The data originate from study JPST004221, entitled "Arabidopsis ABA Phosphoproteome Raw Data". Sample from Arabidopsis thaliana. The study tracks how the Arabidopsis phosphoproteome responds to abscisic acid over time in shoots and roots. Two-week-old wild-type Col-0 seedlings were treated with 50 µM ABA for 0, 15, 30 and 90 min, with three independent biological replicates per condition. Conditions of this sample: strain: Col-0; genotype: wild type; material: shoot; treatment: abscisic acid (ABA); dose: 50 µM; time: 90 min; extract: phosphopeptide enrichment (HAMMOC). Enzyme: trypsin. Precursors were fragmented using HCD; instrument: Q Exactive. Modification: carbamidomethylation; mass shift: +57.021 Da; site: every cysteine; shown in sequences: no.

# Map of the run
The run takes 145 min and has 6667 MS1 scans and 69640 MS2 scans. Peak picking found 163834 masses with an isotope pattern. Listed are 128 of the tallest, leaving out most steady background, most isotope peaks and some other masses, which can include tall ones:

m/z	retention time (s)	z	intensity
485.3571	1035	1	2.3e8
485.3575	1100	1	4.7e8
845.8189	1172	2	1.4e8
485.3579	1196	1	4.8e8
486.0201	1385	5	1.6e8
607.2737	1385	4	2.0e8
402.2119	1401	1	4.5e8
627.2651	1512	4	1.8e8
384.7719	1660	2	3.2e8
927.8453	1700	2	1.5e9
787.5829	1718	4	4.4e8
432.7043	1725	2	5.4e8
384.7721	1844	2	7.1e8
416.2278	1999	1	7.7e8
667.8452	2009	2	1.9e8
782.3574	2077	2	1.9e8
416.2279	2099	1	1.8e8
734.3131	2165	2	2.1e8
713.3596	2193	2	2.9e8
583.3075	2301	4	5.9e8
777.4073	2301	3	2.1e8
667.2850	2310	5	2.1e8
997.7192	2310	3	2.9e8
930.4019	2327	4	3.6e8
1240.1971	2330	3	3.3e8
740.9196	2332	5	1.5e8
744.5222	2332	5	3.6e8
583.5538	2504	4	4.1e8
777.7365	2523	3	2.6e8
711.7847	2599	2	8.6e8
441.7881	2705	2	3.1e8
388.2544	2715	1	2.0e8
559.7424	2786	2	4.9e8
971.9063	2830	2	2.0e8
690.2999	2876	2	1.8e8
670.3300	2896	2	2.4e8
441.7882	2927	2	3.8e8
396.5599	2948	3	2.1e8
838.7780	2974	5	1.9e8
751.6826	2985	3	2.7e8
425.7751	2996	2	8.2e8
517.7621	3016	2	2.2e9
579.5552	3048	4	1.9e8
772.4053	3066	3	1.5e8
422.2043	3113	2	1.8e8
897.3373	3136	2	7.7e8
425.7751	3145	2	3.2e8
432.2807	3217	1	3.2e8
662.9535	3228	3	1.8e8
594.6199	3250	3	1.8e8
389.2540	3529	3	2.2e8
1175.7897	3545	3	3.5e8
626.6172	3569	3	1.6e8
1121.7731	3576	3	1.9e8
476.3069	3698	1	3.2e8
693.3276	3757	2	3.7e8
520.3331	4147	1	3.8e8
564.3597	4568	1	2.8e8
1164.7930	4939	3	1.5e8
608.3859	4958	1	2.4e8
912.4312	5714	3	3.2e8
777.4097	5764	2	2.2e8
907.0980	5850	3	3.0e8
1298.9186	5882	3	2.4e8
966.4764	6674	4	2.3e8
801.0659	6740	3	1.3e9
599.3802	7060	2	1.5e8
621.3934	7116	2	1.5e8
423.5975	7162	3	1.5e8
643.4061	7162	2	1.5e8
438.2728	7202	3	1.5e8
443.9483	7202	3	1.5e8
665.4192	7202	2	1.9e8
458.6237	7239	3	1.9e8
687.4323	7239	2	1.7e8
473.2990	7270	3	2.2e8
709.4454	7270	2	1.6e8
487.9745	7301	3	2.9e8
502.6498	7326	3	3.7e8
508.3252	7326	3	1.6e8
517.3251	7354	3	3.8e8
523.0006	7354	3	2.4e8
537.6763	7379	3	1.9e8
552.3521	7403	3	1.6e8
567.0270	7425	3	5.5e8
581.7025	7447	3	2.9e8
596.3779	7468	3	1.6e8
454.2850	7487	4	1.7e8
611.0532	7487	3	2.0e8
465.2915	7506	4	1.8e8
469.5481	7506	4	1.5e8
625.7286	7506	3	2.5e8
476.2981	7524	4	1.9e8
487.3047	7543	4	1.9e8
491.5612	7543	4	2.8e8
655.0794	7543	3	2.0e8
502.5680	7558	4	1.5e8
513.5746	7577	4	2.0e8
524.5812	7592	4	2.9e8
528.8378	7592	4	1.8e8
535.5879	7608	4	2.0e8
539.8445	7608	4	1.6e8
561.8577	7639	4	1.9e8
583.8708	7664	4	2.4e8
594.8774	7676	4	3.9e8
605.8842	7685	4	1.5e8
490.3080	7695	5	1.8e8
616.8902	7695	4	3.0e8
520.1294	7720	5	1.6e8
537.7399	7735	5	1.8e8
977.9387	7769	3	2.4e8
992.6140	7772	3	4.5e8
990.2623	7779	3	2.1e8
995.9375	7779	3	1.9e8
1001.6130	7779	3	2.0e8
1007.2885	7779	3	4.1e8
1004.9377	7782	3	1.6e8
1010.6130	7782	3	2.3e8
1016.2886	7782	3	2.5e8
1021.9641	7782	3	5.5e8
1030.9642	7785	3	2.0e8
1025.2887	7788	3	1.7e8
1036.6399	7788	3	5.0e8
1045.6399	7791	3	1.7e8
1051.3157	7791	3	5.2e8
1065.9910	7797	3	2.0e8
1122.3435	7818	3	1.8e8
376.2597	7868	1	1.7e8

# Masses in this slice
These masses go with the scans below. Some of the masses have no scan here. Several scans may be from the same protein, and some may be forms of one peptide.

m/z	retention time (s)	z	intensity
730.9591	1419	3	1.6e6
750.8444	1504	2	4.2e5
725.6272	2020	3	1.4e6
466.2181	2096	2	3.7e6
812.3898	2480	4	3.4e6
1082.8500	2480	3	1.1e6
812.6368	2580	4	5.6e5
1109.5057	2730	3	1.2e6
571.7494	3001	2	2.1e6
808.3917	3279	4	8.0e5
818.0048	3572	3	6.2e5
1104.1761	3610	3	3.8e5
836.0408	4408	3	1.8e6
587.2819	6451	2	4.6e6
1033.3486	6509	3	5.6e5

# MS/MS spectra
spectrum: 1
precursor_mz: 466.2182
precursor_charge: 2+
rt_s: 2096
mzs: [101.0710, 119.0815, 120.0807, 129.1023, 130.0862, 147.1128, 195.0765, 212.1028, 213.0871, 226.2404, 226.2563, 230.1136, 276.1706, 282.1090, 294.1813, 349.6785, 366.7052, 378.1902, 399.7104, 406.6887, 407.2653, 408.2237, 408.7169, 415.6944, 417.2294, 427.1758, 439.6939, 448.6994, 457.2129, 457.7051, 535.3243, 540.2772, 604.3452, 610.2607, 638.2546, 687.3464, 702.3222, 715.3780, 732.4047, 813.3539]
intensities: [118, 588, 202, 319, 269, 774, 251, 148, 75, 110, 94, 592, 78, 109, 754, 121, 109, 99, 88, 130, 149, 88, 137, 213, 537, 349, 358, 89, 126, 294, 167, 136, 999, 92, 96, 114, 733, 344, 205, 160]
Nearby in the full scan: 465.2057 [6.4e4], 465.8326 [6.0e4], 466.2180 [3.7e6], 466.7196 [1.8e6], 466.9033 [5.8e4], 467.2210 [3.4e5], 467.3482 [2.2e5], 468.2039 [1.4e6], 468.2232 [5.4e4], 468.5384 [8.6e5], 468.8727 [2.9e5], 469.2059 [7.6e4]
Peptide: TQS(ph)QIFK
Confidence: 99%
Close rivals: -
Protein: ABC transporter G family member 24 (ABCG24, Q9MAG3) (or a close relative)
Ion assignments:
147.1128 → y1
294.1813 → y2
407.2653 → y3
535.3243 → y4
702.3222 → y5
415.6944 → y6 2+
230.1136 → b2
638.2546 → b5
129.1023 → y1-H2O
130.0862 → y1-NH3
276.1706 → y2-H2O
604.3452 → y5-H3PO4
732.4047 → y6-H3PO4
813.3539 → y6-NH3
366.7052 → y6-H3PO4 2+
406.6887 → y6-H2O 2+
212.1028 → b2-H2O
213.0871 → b2-NH3
540.2772 → b5-H3PO4
687.3464 → b6-H3PO4
610.2607 → a5
417.2294 → precursor-H3PO4 2+
457.2129 → precursor-H2O 2+
457.7051 → precursor-NH3 2+
101.0710 → immonium Q
120.0807 → immonium F

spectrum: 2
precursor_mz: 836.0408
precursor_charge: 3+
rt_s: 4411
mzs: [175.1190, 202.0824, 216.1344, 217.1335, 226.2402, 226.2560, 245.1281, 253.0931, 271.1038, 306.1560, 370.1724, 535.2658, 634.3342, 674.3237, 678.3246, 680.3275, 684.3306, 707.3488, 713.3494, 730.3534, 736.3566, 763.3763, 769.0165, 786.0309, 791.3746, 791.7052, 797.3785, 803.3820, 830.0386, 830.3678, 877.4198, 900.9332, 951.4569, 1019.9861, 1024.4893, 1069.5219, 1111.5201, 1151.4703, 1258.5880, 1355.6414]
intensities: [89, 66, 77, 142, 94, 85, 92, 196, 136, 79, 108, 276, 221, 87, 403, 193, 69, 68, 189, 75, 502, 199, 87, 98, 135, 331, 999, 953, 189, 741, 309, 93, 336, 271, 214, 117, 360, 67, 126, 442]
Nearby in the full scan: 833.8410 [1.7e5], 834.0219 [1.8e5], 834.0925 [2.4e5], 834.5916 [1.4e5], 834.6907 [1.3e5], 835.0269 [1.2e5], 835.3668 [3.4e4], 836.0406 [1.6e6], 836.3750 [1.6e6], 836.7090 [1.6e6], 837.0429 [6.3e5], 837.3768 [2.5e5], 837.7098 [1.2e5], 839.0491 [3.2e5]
Peptide: NSS(ph)VHTETSKPFSFNEVSCIR
Confidence: 80%
Close rivals: NS(ph)SVHTETSKPFSFNEVSCIR (15%)
The site of the modification is ambiguous.
Protein: hypothetical protein (AT9943_LOCUS8307, A0A7G2ECV1)
Ion assignments for the first candidate:
175.1190 → y1
535.2658 → y4
634.3342 → y5
763.3763 → y6
877.4198 → y7
1024.4893 → y8
1111.5201 → y9
1258.5880 → y10
1355.6414 → y11
678.3246 → y11 2+
900.9332 → y15 2+
951.4569 → y16 2+
1019.9861 → y17 2+
1069.5219 → y18 2+
713.3494 → y18 3+
769.0165 → y19 3+
202.0824 → b2
1151.4703 → b10
271.1038 → b3-H3PO4
370.1724 → b4-H3PO4
803.3820 → precursor-H3PO4 3+
830.0386 → precursor-H2O 3+
830.3678 → precursor-NH3 3+
216.1344 → int(SK)
217.1335 → int(PF-CO)
245.1281 → int(PF)

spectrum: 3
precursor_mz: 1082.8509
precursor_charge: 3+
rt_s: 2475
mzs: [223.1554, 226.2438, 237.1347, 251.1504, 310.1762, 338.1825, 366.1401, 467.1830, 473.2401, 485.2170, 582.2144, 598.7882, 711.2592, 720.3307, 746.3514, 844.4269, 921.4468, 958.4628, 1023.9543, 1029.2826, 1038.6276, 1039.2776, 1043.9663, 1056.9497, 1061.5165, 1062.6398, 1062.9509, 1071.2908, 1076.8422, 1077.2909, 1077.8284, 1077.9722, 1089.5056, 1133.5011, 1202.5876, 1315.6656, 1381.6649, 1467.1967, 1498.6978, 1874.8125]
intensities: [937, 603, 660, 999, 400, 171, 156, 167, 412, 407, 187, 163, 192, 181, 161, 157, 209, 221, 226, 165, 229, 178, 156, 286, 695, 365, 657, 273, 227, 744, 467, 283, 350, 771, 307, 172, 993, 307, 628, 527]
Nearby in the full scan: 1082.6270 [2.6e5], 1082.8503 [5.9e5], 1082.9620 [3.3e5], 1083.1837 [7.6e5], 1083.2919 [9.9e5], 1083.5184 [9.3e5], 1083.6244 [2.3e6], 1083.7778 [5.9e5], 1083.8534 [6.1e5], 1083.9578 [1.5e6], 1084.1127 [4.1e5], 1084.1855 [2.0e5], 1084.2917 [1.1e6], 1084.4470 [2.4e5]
Peptide: HISM(ox)PPVQQSSSQQQDHLLSQQSQQNNR
Confidence: 90%
Close rivals: -
Protein: hypothetical protein (AT9943_LOCUS8307, A0A7G2ECV1)
Ion assignments:
746.3514 → y6
1089.5056 → y9
1202.5876 → y10
1315.6656 → y11
1381.6649 → y24 2+
1498.6978 → y26 2+
251.1504 → b2
338.1825 → b3
485.2170 → b4
223.1554 → a2
1061.5165 → precursor-CH4SO 3+
1076.8422 → precursor-H2O 3+

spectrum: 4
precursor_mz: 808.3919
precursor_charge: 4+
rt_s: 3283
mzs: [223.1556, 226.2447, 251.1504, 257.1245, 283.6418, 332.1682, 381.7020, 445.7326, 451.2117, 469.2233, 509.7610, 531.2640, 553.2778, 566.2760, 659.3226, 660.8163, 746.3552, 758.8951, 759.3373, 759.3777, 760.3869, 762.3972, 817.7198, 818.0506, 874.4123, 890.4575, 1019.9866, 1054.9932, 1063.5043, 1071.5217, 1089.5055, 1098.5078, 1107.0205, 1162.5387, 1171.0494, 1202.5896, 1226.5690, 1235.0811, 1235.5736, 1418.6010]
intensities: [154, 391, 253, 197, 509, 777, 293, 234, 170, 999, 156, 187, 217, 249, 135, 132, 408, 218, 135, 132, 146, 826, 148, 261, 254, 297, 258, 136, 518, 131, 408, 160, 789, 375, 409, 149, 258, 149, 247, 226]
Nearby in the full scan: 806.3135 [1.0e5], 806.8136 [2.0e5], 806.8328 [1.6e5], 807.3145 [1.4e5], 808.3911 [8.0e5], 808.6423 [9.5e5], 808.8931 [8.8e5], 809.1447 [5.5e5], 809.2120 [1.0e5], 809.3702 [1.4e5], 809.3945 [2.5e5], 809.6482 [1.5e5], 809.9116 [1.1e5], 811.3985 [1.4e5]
Against scan 3, this peptide measures about 15.99 Da lighter. Shared peaks include that scan's b2, y6, y9 and y10. Moved by the same mass: that scan's b4 to 469.2233.
Peptide: HISMPPVQQSSSQQQDHLLSQQSQQNNR
Confidence: 99%
Close rivals: -
Protein: hypothetical protein (AT9943_LOCUS8307, A0A7G2ECV1)
Ion assignments:
531.2640 → y4
659.3226 → y5
746.3552 → y6
874.4123 → y7
1089.5055 → y9
1202.5896 → y10
1019.9866 → y17 2+
1063.5043 → y18 2+
1107.0205 → y19 2+
1171.0494 → y20 2+
1235.0811 → y21 2+
251.1504 → b2
469.2233 → b4
566.2760 → b5
283.6418 → b5 2+
332.1682 → b6 2+
762.3972 → b7
381.7020 → b7 2+
890.4575 → b8
445.7326 → b8 2+
509.7610 → b9 2+
553.2778 → b10 2+
1071.5217 → b19 2+
1054.9932 → y18-NH3 2+
1098.5078 → y19-NH3 2+
1162.5387 → y20-NH3 2+
1226.5690 → y21-NH3 2+
451.2117 → b4-H2O
223.1556 → a2
257.1245 → int(QQ)
1235.5736 → y21 2+ 13C

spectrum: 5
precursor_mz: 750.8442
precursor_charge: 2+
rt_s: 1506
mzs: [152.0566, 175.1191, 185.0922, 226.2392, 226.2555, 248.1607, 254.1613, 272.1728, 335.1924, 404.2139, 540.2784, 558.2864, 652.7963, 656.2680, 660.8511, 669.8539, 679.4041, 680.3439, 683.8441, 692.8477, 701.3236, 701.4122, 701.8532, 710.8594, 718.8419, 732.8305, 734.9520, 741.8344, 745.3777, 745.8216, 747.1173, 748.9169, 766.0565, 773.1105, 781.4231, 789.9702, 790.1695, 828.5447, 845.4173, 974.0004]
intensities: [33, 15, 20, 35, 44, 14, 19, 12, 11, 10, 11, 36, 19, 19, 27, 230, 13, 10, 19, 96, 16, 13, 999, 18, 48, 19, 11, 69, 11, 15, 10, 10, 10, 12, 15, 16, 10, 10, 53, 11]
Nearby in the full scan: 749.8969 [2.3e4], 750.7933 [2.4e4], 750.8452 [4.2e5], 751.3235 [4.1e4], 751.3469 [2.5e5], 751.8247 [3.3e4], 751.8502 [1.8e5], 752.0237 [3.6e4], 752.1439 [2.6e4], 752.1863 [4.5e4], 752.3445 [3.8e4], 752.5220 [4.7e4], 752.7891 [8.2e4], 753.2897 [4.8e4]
Peptide: RPEIM(ox)TTPGS(ph)STK
Confidence: 80%
Close rivals: RPEIM(ox)TTPGSS(ph)TK (5%)
The site of the modification is ambiguous.
Protein: hypothetical protein (AT9943_LOCUS8307, A0A7G2ECV1)
Ion assignments for the first candidate:
248.1607 → y2
335.1924 → y3
656.2680 → y6
254.1613 → b2
845.4173 → b7
404.2139 → y4-H3PO4
558.2864 → y6-H3PO4
781.4231 → b7-CH4SO
701.8532 → precursor-H3PO4 2+
718.8419 → precursor-CH4SO 2+
741.8344 → precursor-H2O 2+

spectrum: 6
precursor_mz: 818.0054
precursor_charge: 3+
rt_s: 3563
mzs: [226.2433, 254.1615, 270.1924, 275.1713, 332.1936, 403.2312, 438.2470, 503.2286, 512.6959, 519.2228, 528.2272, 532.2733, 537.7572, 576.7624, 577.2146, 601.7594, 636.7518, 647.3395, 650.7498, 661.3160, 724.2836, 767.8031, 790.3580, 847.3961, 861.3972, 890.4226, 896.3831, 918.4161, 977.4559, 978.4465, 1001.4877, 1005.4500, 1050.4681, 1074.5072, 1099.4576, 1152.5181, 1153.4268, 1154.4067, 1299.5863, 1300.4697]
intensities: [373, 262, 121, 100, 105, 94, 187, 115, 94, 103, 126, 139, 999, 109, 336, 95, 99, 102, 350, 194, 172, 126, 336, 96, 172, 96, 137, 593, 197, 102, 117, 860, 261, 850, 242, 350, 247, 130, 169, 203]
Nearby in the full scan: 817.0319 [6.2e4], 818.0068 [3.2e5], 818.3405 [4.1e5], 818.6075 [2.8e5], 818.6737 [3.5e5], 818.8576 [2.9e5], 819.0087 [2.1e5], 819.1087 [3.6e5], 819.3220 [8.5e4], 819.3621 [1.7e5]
Peptide: RPTT(ph)PEM(ox)DEFFSGAEEEQQK
Confidence: 75%
Close rivals: RPT(ph)TPEM(ox)DEFFSGAEEEQQK (25%)
The site of the modification is ambiguous.
Protein: hypothetical protein (AT9943_LOCUS8307, A0A7G2ECV1)
Ion assignments for the first candidate:
275.1713 → y2
403.2312 → y3
532.2733 → y4
661.3160 → y5
790.3580 → y6
861.3972 → y7
918.4161 → y8
1005.4500 → y9
503.2286 → y9 2+
1152.5181 → y10
576.7624 → y10 2+
1299.5863 → y11
254.1615 → b2
512.6959 → b8 2+
1153.4268 → b9
577.2146 → b9 2+
650.7498 → b10 2+
724.2836 → b11 2+
767.8031 → b12 2+
1099.4576 → y19-H3PO4 2+
438.2470 → b4-H3PO4
528.2272 → b9-H3PO4 2+
601.7594 → b10-H3PO4 2+

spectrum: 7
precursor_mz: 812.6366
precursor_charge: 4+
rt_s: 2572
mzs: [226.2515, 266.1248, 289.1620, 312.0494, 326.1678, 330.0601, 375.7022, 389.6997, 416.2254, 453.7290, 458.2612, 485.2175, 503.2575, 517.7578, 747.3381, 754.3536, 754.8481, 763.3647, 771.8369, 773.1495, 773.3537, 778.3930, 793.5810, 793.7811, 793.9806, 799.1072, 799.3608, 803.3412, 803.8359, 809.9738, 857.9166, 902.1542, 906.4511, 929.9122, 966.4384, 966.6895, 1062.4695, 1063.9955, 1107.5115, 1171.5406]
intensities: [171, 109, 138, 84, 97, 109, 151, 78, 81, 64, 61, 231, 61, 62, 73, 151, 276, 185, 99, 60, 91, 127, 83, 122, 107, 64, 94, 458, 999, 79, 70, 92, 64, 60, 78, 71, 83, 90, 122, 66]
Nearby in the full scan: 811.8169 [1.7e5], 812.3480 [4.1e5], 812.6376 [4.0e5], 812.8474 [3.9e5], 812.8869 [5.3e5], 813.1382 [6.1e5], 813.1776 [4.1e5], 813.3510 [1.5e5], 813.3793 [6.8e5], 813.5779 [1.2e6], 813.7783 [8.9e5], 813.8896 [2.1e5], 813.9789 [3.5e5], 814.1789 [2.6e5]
Peptide: HISM(ox)PPVQQSSSQQQDHLLSQQSQQN(deam)NR
Confidence: 85%
Close rivals: -
Protein: hypothetical protein (AT9943_LOCUS8307, A0A7G2ECV1)
Ion assignments:
289.1620 → y2
747.3381 → y6
1063.9955 → y18 2+
1107.5115 → y19 2+
1171.5406 → y20 2+
485.2175 → b4
778.3930 → b7
389.6997 → b7 2+
906.4511 → b8
453.7290 → b8 2+
517.7578 → b9 2+
966.4384 → b17 2+

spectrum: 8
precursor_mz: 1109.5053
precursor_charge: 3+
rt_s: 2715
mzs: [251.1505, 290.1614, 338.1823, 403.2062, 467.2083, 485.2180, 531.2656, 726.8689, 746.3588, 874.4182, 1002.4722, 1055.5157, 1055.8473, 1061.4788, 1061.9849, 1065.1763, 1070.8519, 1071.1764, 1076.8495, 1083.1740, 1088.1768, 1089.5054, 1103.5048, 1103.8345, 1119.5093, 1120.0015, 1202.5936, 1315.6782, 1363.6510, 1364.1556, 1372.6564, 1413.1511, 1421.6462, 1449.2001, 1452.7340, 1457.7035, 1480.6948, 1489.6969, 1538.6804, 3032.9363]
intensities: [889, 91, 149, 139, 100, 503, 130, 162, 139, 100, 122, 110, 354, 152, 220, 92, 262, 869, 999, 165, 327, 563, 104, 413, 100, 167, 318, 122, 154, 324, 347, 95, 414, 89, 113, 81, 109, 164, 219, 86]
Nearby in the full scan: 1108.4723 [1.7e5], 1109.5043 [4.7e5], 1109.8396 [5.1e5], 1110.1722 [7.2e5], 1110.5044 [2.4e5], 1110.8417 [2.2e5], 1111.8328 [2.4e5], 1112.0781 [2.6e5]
Peptide: HISM(ox)PPVQQSSS(ph)QQQDHLLSQQSQQNNR
Confidence: 30%
Close rivals: HISM(ox)PPVQQSS(ph)SQQQDHLLSQQSQQNNR (30%); HISM(ox)PPVQQS(ph)SSQQQDHLLSQQSQQNNR (25%)
The site of the modification is ambiguous.
Protein: hypothetical protein (AT9943_LOCUS8307, A0A7G2ECV1)
Ion assignments for the first candidate:
403.2062 → y3
531.2656 → y4
746.3588 → y6
874.4182 → y7
1002.4722 → y8
1089.5054 → y9
1202.5936 → y10
1315.6782 → y11
1452.7340 → y12
726.8689 → y12 2+
1103.5048 → y18 2+
1421.6462 → y24 2+
1538.6804 → y26 2+
251.1505 → b2
338.1823 → b3
485.2180 → b4
1119.5093 → b19 2+
1372.6564 → y24-H3PO4 2+
1413.1511 → y24-NH3 2+
1489.6969 → y26-H3PO4 2+
467.2083 → b4-H2O
1076.8495 → precursor-H3PO4 3+
1088.1768 → precursor-CH4SO 3+
1103.8345 → precursor-NH3 3+
1120.0015 → b19 2+ 13C

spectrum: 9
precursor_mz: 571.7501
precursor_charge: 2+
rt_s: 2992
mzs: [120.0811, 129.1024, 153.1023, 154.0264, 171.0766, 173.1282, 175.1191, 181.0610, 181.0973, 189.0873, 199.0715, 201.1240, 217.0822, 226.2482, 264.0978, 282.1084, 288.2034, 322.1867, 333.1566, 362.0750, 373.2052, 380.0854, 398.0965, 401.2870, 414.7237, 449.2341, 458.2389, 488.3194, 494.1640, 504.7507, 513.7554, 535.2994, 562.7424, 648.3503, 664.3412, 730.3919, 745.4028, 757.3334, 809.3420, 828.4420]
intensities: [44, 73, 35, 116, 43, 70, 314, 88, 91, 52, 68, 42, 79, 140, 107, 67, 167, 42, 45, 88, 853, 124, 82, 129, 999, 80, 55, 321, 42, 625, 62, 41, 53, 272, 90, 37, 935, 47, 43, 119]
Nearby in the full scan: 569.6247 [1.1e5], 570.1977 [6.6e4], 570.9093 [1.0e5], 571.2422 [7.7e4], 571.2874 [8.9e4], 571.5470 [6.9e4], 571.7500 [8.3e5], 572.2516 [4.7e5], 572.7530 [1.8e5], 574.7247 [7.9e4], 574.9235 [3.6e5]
Peptide: EST(ph)PCSLIR
Confidence: 98%
Close rivals: -
Protein: hypothetical protein (AT9943_LOCUS8307, A0A7G2ECV1)
Ion assignments:
175.1191 → y1
288.2034 → y2
401.2870 → y3
488.3194 → y4
648.3503 → y5
745.4028 → y6
373.2052 → y6 2+
217.0822 → b2
398.0965 → b3
828.4420 → y7-H3PO4
414.7237 → y7-H3PO4 2+
458.2389 → y8-H3PO4 2+
199.0715 → b2-H2O
380.0854 → b3-H2O
189.0873 → a2
562.7424 → precursor-H2O 2+
173.1282 → int(SL-CO)
201.1240 → int(SL)

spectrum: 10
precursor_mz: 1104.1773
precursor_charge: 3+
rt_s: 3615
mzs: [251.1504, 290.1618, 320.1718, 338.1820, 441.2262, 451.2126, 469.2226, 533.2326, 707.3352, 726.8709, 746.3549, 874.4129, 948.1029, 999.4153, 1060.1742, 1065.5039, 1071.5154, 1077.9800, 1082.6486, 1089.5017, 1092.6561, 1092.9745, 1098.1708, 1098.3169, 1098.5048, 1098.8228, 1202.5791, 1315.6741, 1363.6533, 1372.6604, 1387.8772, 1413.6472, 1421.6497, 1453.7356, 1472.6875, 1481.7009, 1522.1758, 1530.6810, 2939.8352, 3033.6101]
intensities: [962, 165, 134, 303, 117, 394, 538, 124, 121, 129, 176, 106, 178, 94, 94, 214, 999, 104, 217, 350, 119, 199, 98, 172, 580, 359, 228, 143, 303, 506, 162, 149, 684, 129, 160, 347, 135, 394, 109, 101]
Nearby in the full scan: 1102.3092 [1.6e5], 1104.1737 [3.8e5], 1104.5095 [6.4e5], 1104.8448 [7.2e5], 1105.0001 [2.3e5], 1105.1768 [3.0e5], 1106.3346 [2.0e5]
Peptide: HISMPPVQQS(ph)SSQQQDHLLSQQSQQNNR
Confidence: 35%
Close rivals: HISMPPVQQSS(ph)SQQQDHLLSQQSQQNNR (30%); HISMPPVQQSSS(ph)QQQDHLLSQQSQQNNR (25%)
The site of the modification is ambiguous.
Protein: hypothetical protein (AT9943_LOCUS8307, A0A7G2ECV1)
Ion assignments for the first candidate:
746.3549 → y6
874.4129 → y7
1089.5017 → y9
1202.5791 → y10
1315.6741 → y11
726.8709 → y12 2+
1421.6497 → y24 2+
1530.6810 → y26 2+
251.1504 → b2
338.1820 → b3
469.2226 → b4
1372.6604 → y24-H3PO4 2+
1481.7009 → y26-H3PO4 2+
1522.1758 → y26-NH3 2+
320.1718 → b3-H2O
451.2126 → b4-H2O
441.2262 → a4
1071.5154 → precursor-H3PO4 3+
1098.1708 → precursor-H2O 3+
1098.5048 → precursor-NH3 3+

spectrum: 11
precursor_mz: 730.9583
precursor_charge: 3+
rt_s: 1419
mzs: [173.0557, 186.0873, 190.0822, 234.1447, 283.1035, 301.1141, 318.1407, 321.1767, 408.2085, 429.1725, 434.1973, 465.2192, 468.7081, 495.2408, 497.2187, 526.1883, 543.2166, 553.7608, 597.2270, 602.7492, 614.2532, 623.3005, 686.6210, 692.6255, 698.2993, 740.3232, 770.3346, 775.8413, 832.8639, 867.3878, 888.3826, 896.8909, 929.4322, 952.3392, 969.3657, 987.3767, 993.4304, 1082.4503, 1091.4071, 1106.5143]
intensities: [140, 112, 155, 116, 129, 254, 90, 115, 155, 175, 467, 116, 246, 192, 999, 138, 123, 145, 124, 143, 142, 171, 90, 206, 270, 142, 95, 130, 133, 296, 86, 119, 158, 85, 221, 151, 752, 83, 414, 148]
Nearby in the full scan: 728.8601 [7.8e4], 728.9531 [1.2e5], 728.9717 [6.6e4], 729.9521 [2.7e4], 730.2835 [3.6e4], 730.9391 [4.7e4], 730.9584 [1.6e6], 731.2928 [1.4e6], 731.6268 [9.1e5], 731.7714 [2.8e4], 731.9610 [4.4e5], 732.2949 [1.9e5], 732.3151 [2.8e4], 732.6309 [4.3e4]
Peptide: DGQQNANDGSIGS(ph)PM(ox)QSSSSK
Confidence: 99%
Close rivals: -
Protein: hypothetical protein (AT9943_LOCUS8307, A0A7G2ECV1)
Ion assignments:
234.1447 → y2
321.1767 → y3
408.2085 → y4
495.2408 → y5
623.3005 → y6
770.3346 → y7
867.3878 → y8
434.1973 → y8 2+
1091.4071 → y10
602.7492 → y11 2+
173.0557 → b2
301.1141 → b3
429.1725 → b4
543.2166 → b5
614.2532 → b6
987.3767 → b10
468.7081 → y9-H3PO4 2+
993.4304 → y10-H3PO4
497.2187 → y10-H3PO4 2+
1106.5143 → y11-H3PO4
553.7608 → y11-H3PO4 2+
740.3232 → y15-H3PO4 2+
775.8413 → y16-H3PO4 2+
832.8639 → y17-H3PO4 2+
896.8909 → y18-H3PO4 2+
283.1035 → b3-H2O
526.1883 → b5-NH3
597.2270 → b6-NH3
969.3657 → b10-H2O
1082.4503 → b11-H2O
698.2993 → precursor-H3PO4 3+
186.0873 → int(GQ)

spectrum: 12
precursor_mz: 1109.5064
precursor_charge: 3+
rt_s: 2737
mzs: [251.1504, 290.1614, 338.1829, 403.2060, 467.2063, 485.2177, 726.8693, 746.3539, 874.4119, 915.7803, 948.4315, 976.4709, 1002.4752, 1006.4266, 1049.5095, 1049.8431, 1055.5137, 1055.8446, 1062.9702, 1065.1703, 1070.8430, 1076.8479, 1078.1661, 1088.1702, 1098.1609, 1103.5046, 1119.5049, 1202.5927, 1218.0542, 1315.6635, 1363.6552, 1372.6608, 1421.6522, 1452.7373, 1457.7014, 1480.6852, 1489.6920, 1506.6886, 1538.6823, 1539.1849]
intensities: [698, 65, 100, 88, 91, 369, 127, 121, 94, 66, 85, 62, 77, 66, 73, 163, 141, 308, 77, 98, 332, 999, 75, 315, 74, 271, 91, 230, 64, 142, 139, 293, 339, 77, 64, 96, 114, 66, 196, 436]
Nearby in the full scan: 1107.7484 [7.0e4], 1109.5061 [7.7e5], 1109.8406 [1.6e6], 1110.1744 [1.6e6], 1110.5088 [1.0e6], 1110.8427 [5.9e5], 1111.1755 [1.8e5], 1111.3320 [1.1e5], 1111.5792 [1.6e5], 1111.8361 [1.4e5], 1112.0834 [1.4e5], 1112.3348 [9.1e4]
Peptide: HISM(ox)PPVQQSSS(ph)QQQDHLLSQQSQQNNR
Confidence: 35%
Close rivals: HISM(ox)PPVQQS(ph)SSQQQDHLLSQQSQQNNR (30%); HISM(ox)PPVQQSS(ph)SQQQDHLLSQQSQQNNR (25%)
The site of the modification is ambiguous.
Protein: hypothetical protein (AT9943_LOCUS8307, A0A7G2ECV1)
Ion assignments for the first candidate:
403.2060 → y3
746.3539 → y6
874.4119 → y7
1002.4752 → y8
1202.5927 → y10
1315.6635 → y11
1452.7373 → y12
726.8693 → y12 2+
976.4709 → y16 2+
1421.6522 → y24 2+
1538.6823 → y26 2+
251.1504 → b2
338.1829 → b3
485.2177 → b4
1006.4266 → b17 2+
1062.9702 → b18 2+
1119.5049 → b19 2+
1372.6608 → y24-H3PO4 2+
1489.6920 → y26-H3PO4 2+
1506.6886 → y26-CH4SO 2+
467.2063 → b4-H2O
1218.0542 → b21-H2O 2+
1076.8479 → precursor-H3PO4 3+
1088.1702 → precursor-CH4SO 3+
1539.1849 → y26 2+ 13C

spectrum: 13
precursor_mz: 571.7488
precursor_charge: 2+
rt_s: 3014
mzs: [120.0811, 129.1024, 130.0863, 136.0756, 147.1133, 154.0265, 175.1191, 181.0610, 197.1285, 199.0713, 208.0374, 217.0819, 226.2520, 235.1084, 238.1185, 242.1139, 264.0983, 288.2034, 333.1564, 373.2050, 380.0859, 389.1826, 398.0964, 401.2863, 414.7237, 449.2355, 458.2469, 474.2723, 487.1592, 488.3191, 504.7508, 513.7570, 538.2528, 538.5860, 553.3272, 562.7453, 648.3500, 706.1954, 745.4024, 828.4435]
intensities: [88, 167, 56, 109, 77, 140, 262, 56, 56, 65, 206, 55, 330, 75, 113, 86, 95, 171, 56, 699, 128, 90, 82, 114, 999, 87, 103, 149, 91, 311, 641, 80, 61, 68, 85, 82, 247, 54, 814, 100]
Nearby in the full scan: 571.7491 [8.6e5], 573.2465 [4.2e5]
Same precursor as scan 9 and at about the same time. The peaks in common include scan 9's b3, y1, y2, y3, y4, y5, y6 and y6 2+.
Peptide: EST(ph)PCSLIR
Confidence: 98%
Close rivals: -
Protein: hypothetical protein (AT9943_LOCUS8307, A0A7G2ECV1)
Ion assignments:
175.1191 → y1
288.2034 → y2
401.2863 → y3
488.3191 → y4
648.3500 → y5
745.4024 → y6
373.2050 → y6 2+
217.0819 → b2
398.0964 → b3
828.4435 → y7-H3PO4
414.7237 → y7-H3PO4 2+
199.0713 → b2-H2O
380.0859 → b3-H2O
562.7453 → precursor-H2O 2+

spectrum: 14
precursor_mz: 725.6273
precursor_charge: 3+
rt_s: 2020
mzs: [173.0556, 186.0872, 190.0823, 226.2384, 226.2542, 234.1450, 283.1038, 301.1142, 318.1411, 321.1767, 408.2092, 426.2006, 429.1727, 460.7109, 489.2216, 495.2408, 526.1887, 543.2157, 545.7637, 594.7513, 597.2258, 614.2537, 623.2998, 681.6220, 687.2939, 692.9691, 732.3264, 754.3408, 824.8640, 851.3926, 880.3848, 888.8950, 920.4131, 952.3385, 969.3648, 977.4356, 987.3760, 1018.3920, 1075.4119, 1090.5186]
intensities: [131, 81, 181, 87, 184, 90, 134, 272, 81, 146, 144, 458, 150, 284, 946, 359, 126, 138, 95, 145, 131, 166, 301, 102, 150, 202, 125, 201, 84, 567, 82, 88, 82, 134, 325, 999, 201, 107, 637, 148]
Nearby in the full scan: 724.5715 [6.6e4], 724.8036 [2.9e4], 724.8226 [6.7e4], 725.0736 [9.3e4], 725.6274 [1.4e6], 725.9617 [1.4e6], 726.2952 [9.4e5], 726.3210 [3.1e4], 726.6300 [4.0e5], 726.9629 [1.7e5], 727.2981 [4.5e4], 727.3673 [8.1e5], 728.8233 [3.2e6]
Against scan 11, this peptide measures about 15.99 Da lighter. The peaks in common include that scan's b5, b6, b10, y2, y3, y4, y5 and y6. Moved by the same mass, divided by the ion's charge: scan 11's y7 to 754.3408, y8 to 851.3926, y8 2+ to 426.2006, y10 to 1075.4119, y11 2+ to 594.7513.
Peptide: DGQQNANDGSIGS(ph)PMQSSSSK
Confidence: 99%
Close rivals: -
Protein: hypothetical protein (AT9943_LOCUS8307, A0A7G2ECV1)
Ion assignments:
234.1450 → y2
321.1767 → y3
408.2092 → y4
495.2408 → y5
623.2998 → y6
754.3408 → y7
851.3926 → y8
426.2006 → y8 2+
1018.3920 → y9
1075.4119 → y10
594.7513 → y11 2+
173.0556 → b2
301.1142 → b3
429.1727 → b4
543.2157 → b5
614.2537 → b6
987.3760 → b10
920.4131 → y9-H3PO4
460.7109 → y9-H3PO4 2+
977.4356 → y10-H3PO4
489.2216 → y10-H3PO4 2+
1090.5186 → y11-H3PO4
545.7637 → y11-H3PO4 2+
732.3264 → y15-H3PO4 2+
824.8640 → y17-H3PO4 2+
888.8950 → y18-H3PO4 2+
283.1038 → b3-H2O
526.1887 → b5-NH3
597.2258 → b6-NH3
969.3648 → b10-H2O
692.9691 → precursor-H3PO4 3+
186.0872 → int(GQ)

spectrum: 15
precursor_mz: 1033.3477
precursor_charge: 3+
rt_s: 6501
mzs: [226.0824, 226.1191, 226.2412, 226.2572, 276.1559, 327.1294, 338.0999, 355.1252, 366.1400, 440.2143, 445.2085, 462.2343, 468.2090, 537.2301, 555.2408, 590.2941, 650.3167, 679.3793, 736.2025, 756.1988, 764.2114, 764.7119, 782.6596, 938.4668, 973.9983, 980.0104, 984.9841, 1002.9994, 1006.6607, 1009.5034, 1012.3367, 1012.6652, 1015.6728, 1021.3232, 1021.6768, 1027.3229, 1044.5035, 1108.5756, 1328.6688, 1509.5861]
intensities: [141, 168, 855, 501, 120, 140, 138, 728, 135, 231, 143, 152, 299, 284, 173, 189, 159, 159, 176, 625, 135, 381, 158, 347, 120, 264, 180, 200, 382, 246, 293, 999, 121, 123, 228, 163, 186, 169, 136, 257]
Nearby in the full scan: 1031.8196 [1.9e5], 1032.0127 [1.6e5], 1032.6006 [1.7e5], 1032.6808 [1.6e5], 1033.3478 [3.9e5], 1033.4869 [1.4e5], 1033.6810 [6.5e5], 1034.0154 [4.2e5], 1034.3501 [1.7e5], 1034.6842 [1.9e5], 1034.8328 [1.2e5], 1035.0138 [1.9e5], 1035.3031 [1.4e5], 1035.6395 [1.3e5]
Peptide: no confident match

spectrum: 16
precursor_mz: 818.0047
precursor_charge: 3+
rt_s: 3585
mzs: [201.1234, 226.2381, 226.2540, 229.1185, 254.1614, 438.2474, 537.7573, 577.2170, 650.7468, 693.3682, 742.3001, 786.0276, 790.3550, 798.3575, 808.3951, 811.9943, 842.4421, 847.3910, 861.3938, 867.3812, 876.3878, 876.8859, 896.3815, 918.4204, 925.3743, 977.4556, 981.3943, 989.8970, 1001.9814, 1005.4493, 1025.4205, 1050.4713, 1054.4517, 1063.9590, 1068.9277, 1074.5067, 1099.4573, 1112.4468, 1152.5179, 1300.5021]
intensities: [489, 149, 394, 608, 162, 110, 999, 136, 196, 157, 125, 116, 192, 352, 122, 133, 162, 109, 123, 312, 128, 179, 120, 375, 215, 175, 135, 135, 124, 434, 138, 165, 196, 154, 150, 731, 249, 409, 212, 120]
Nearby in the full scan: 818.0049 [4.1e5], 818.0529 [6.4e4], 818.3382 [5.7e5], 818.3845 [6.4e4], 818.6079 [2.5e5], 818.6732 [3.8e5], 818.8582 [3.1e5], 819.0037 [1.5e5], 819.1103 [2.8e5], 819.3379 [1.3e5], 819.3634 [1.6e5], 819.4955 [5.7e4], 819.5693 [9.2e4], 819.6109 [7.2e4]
Peptide: RPTT(ph)PEM(ox)DEFFSGAEEEQQK
Confidence: 65%
Close rivals: RPT(ph)TPEM(ox)DEFFSGAEEEQQK (25%)
The site of the modification is ambiguous.
Protein: hypothetical protein (AT9943_LOCUS8307, A0A7G2ECV1)
Ion assignments for the first candidate:
790.3550 → y6
861.3938 → y7
918.4204 → y8
1005.4493 → y9
1152.5179 → y10
254.1614 → b2
577.2170 → b9 2+
1300.5021 → b10
650.7468 → b10 2+
1099.4573 → y19-H3PO4 2+
438.2474 → b4-H3PO4
811.9943 → precursor-H2O 3+

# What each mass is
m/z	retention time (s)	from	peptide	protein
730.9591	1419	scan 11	DGQQNANDGSIGS(ph)PM(ox)QSSSSK	hypothetical protein (A0A7G2ECV1)
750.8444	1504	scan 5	RPEIM(ox)TTPGS(ph)STK (site uncertain)	hypothetical protein (A0A7G2ECV1)
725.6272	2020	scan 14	DGQQNANDGSIGS(ph)PMQSSSSK	hypothetical protein (A0A7G2ECV1)
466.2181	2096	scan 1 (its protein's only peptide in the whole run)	TQS(ph)QIFK	ABCG24 (or a close relative) (rests on one peptide)
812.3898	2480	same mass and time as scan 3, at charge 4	HISM(ox)PPVQQSSSQQQDHLLSQQSQQNNR	hypothetical protein (A0A7G2ECV1)
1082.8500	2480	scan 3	HISM(ox)PPVQQSSSQQQDHLLSQQSQQNNR	hypothetical protein (A0A7G2ECV1)
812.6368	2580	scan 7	HISM(ox)PPVQQSSSQQQDHLLSQQSQQN(deam)NR	hypothetical protein (A0A7G2ECV1)
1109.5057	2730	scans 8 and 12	HISM(ox)PPVQQSSS(ph)QQQDHLLSQQSQQNNR (site uncertain)	hypothetical protein (A0A7G2ECV1)
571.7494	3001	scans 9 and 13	EST(ph)PCSLIR	hypothetical protein (A0A7G2ECV1)
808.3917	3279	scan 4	HISMPPVQQSSSQQQDHLLSQQSQQNNR	hypothetical protein (A0A7G2ECV1)
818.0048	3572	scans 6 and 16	RPTT(ph)PEM(ox)DEFFSGAEEEQQK (site uncertain)	hypothetical protein (A0A7G2ECV1)
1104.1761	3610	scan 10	HISMPPVQQS(ph)SSQQQDHLLSQQSQQNNR (site uncertain)	hypothetical protein (A0A7G2ECV1)
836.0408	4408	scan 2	NSS(ph)VHTETSKPFSFNEVSCIR (site uncertain)	hypothetical protein (A0A7G2ECV1)
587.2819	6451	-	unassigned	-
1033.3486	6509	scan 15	unassigned	-

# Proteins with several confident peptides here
- Scans 2, 3, 4, 5, 6, 7, 8, 9, 10, 11, 12, 13, 14 and 16: 6 peptides of hypothetical protein (AT9943_LOCUS8307, A0A7G2ECV1). These scans cover residues 301-349, 459-479, 850-871 and 893-912 of its 939 residues.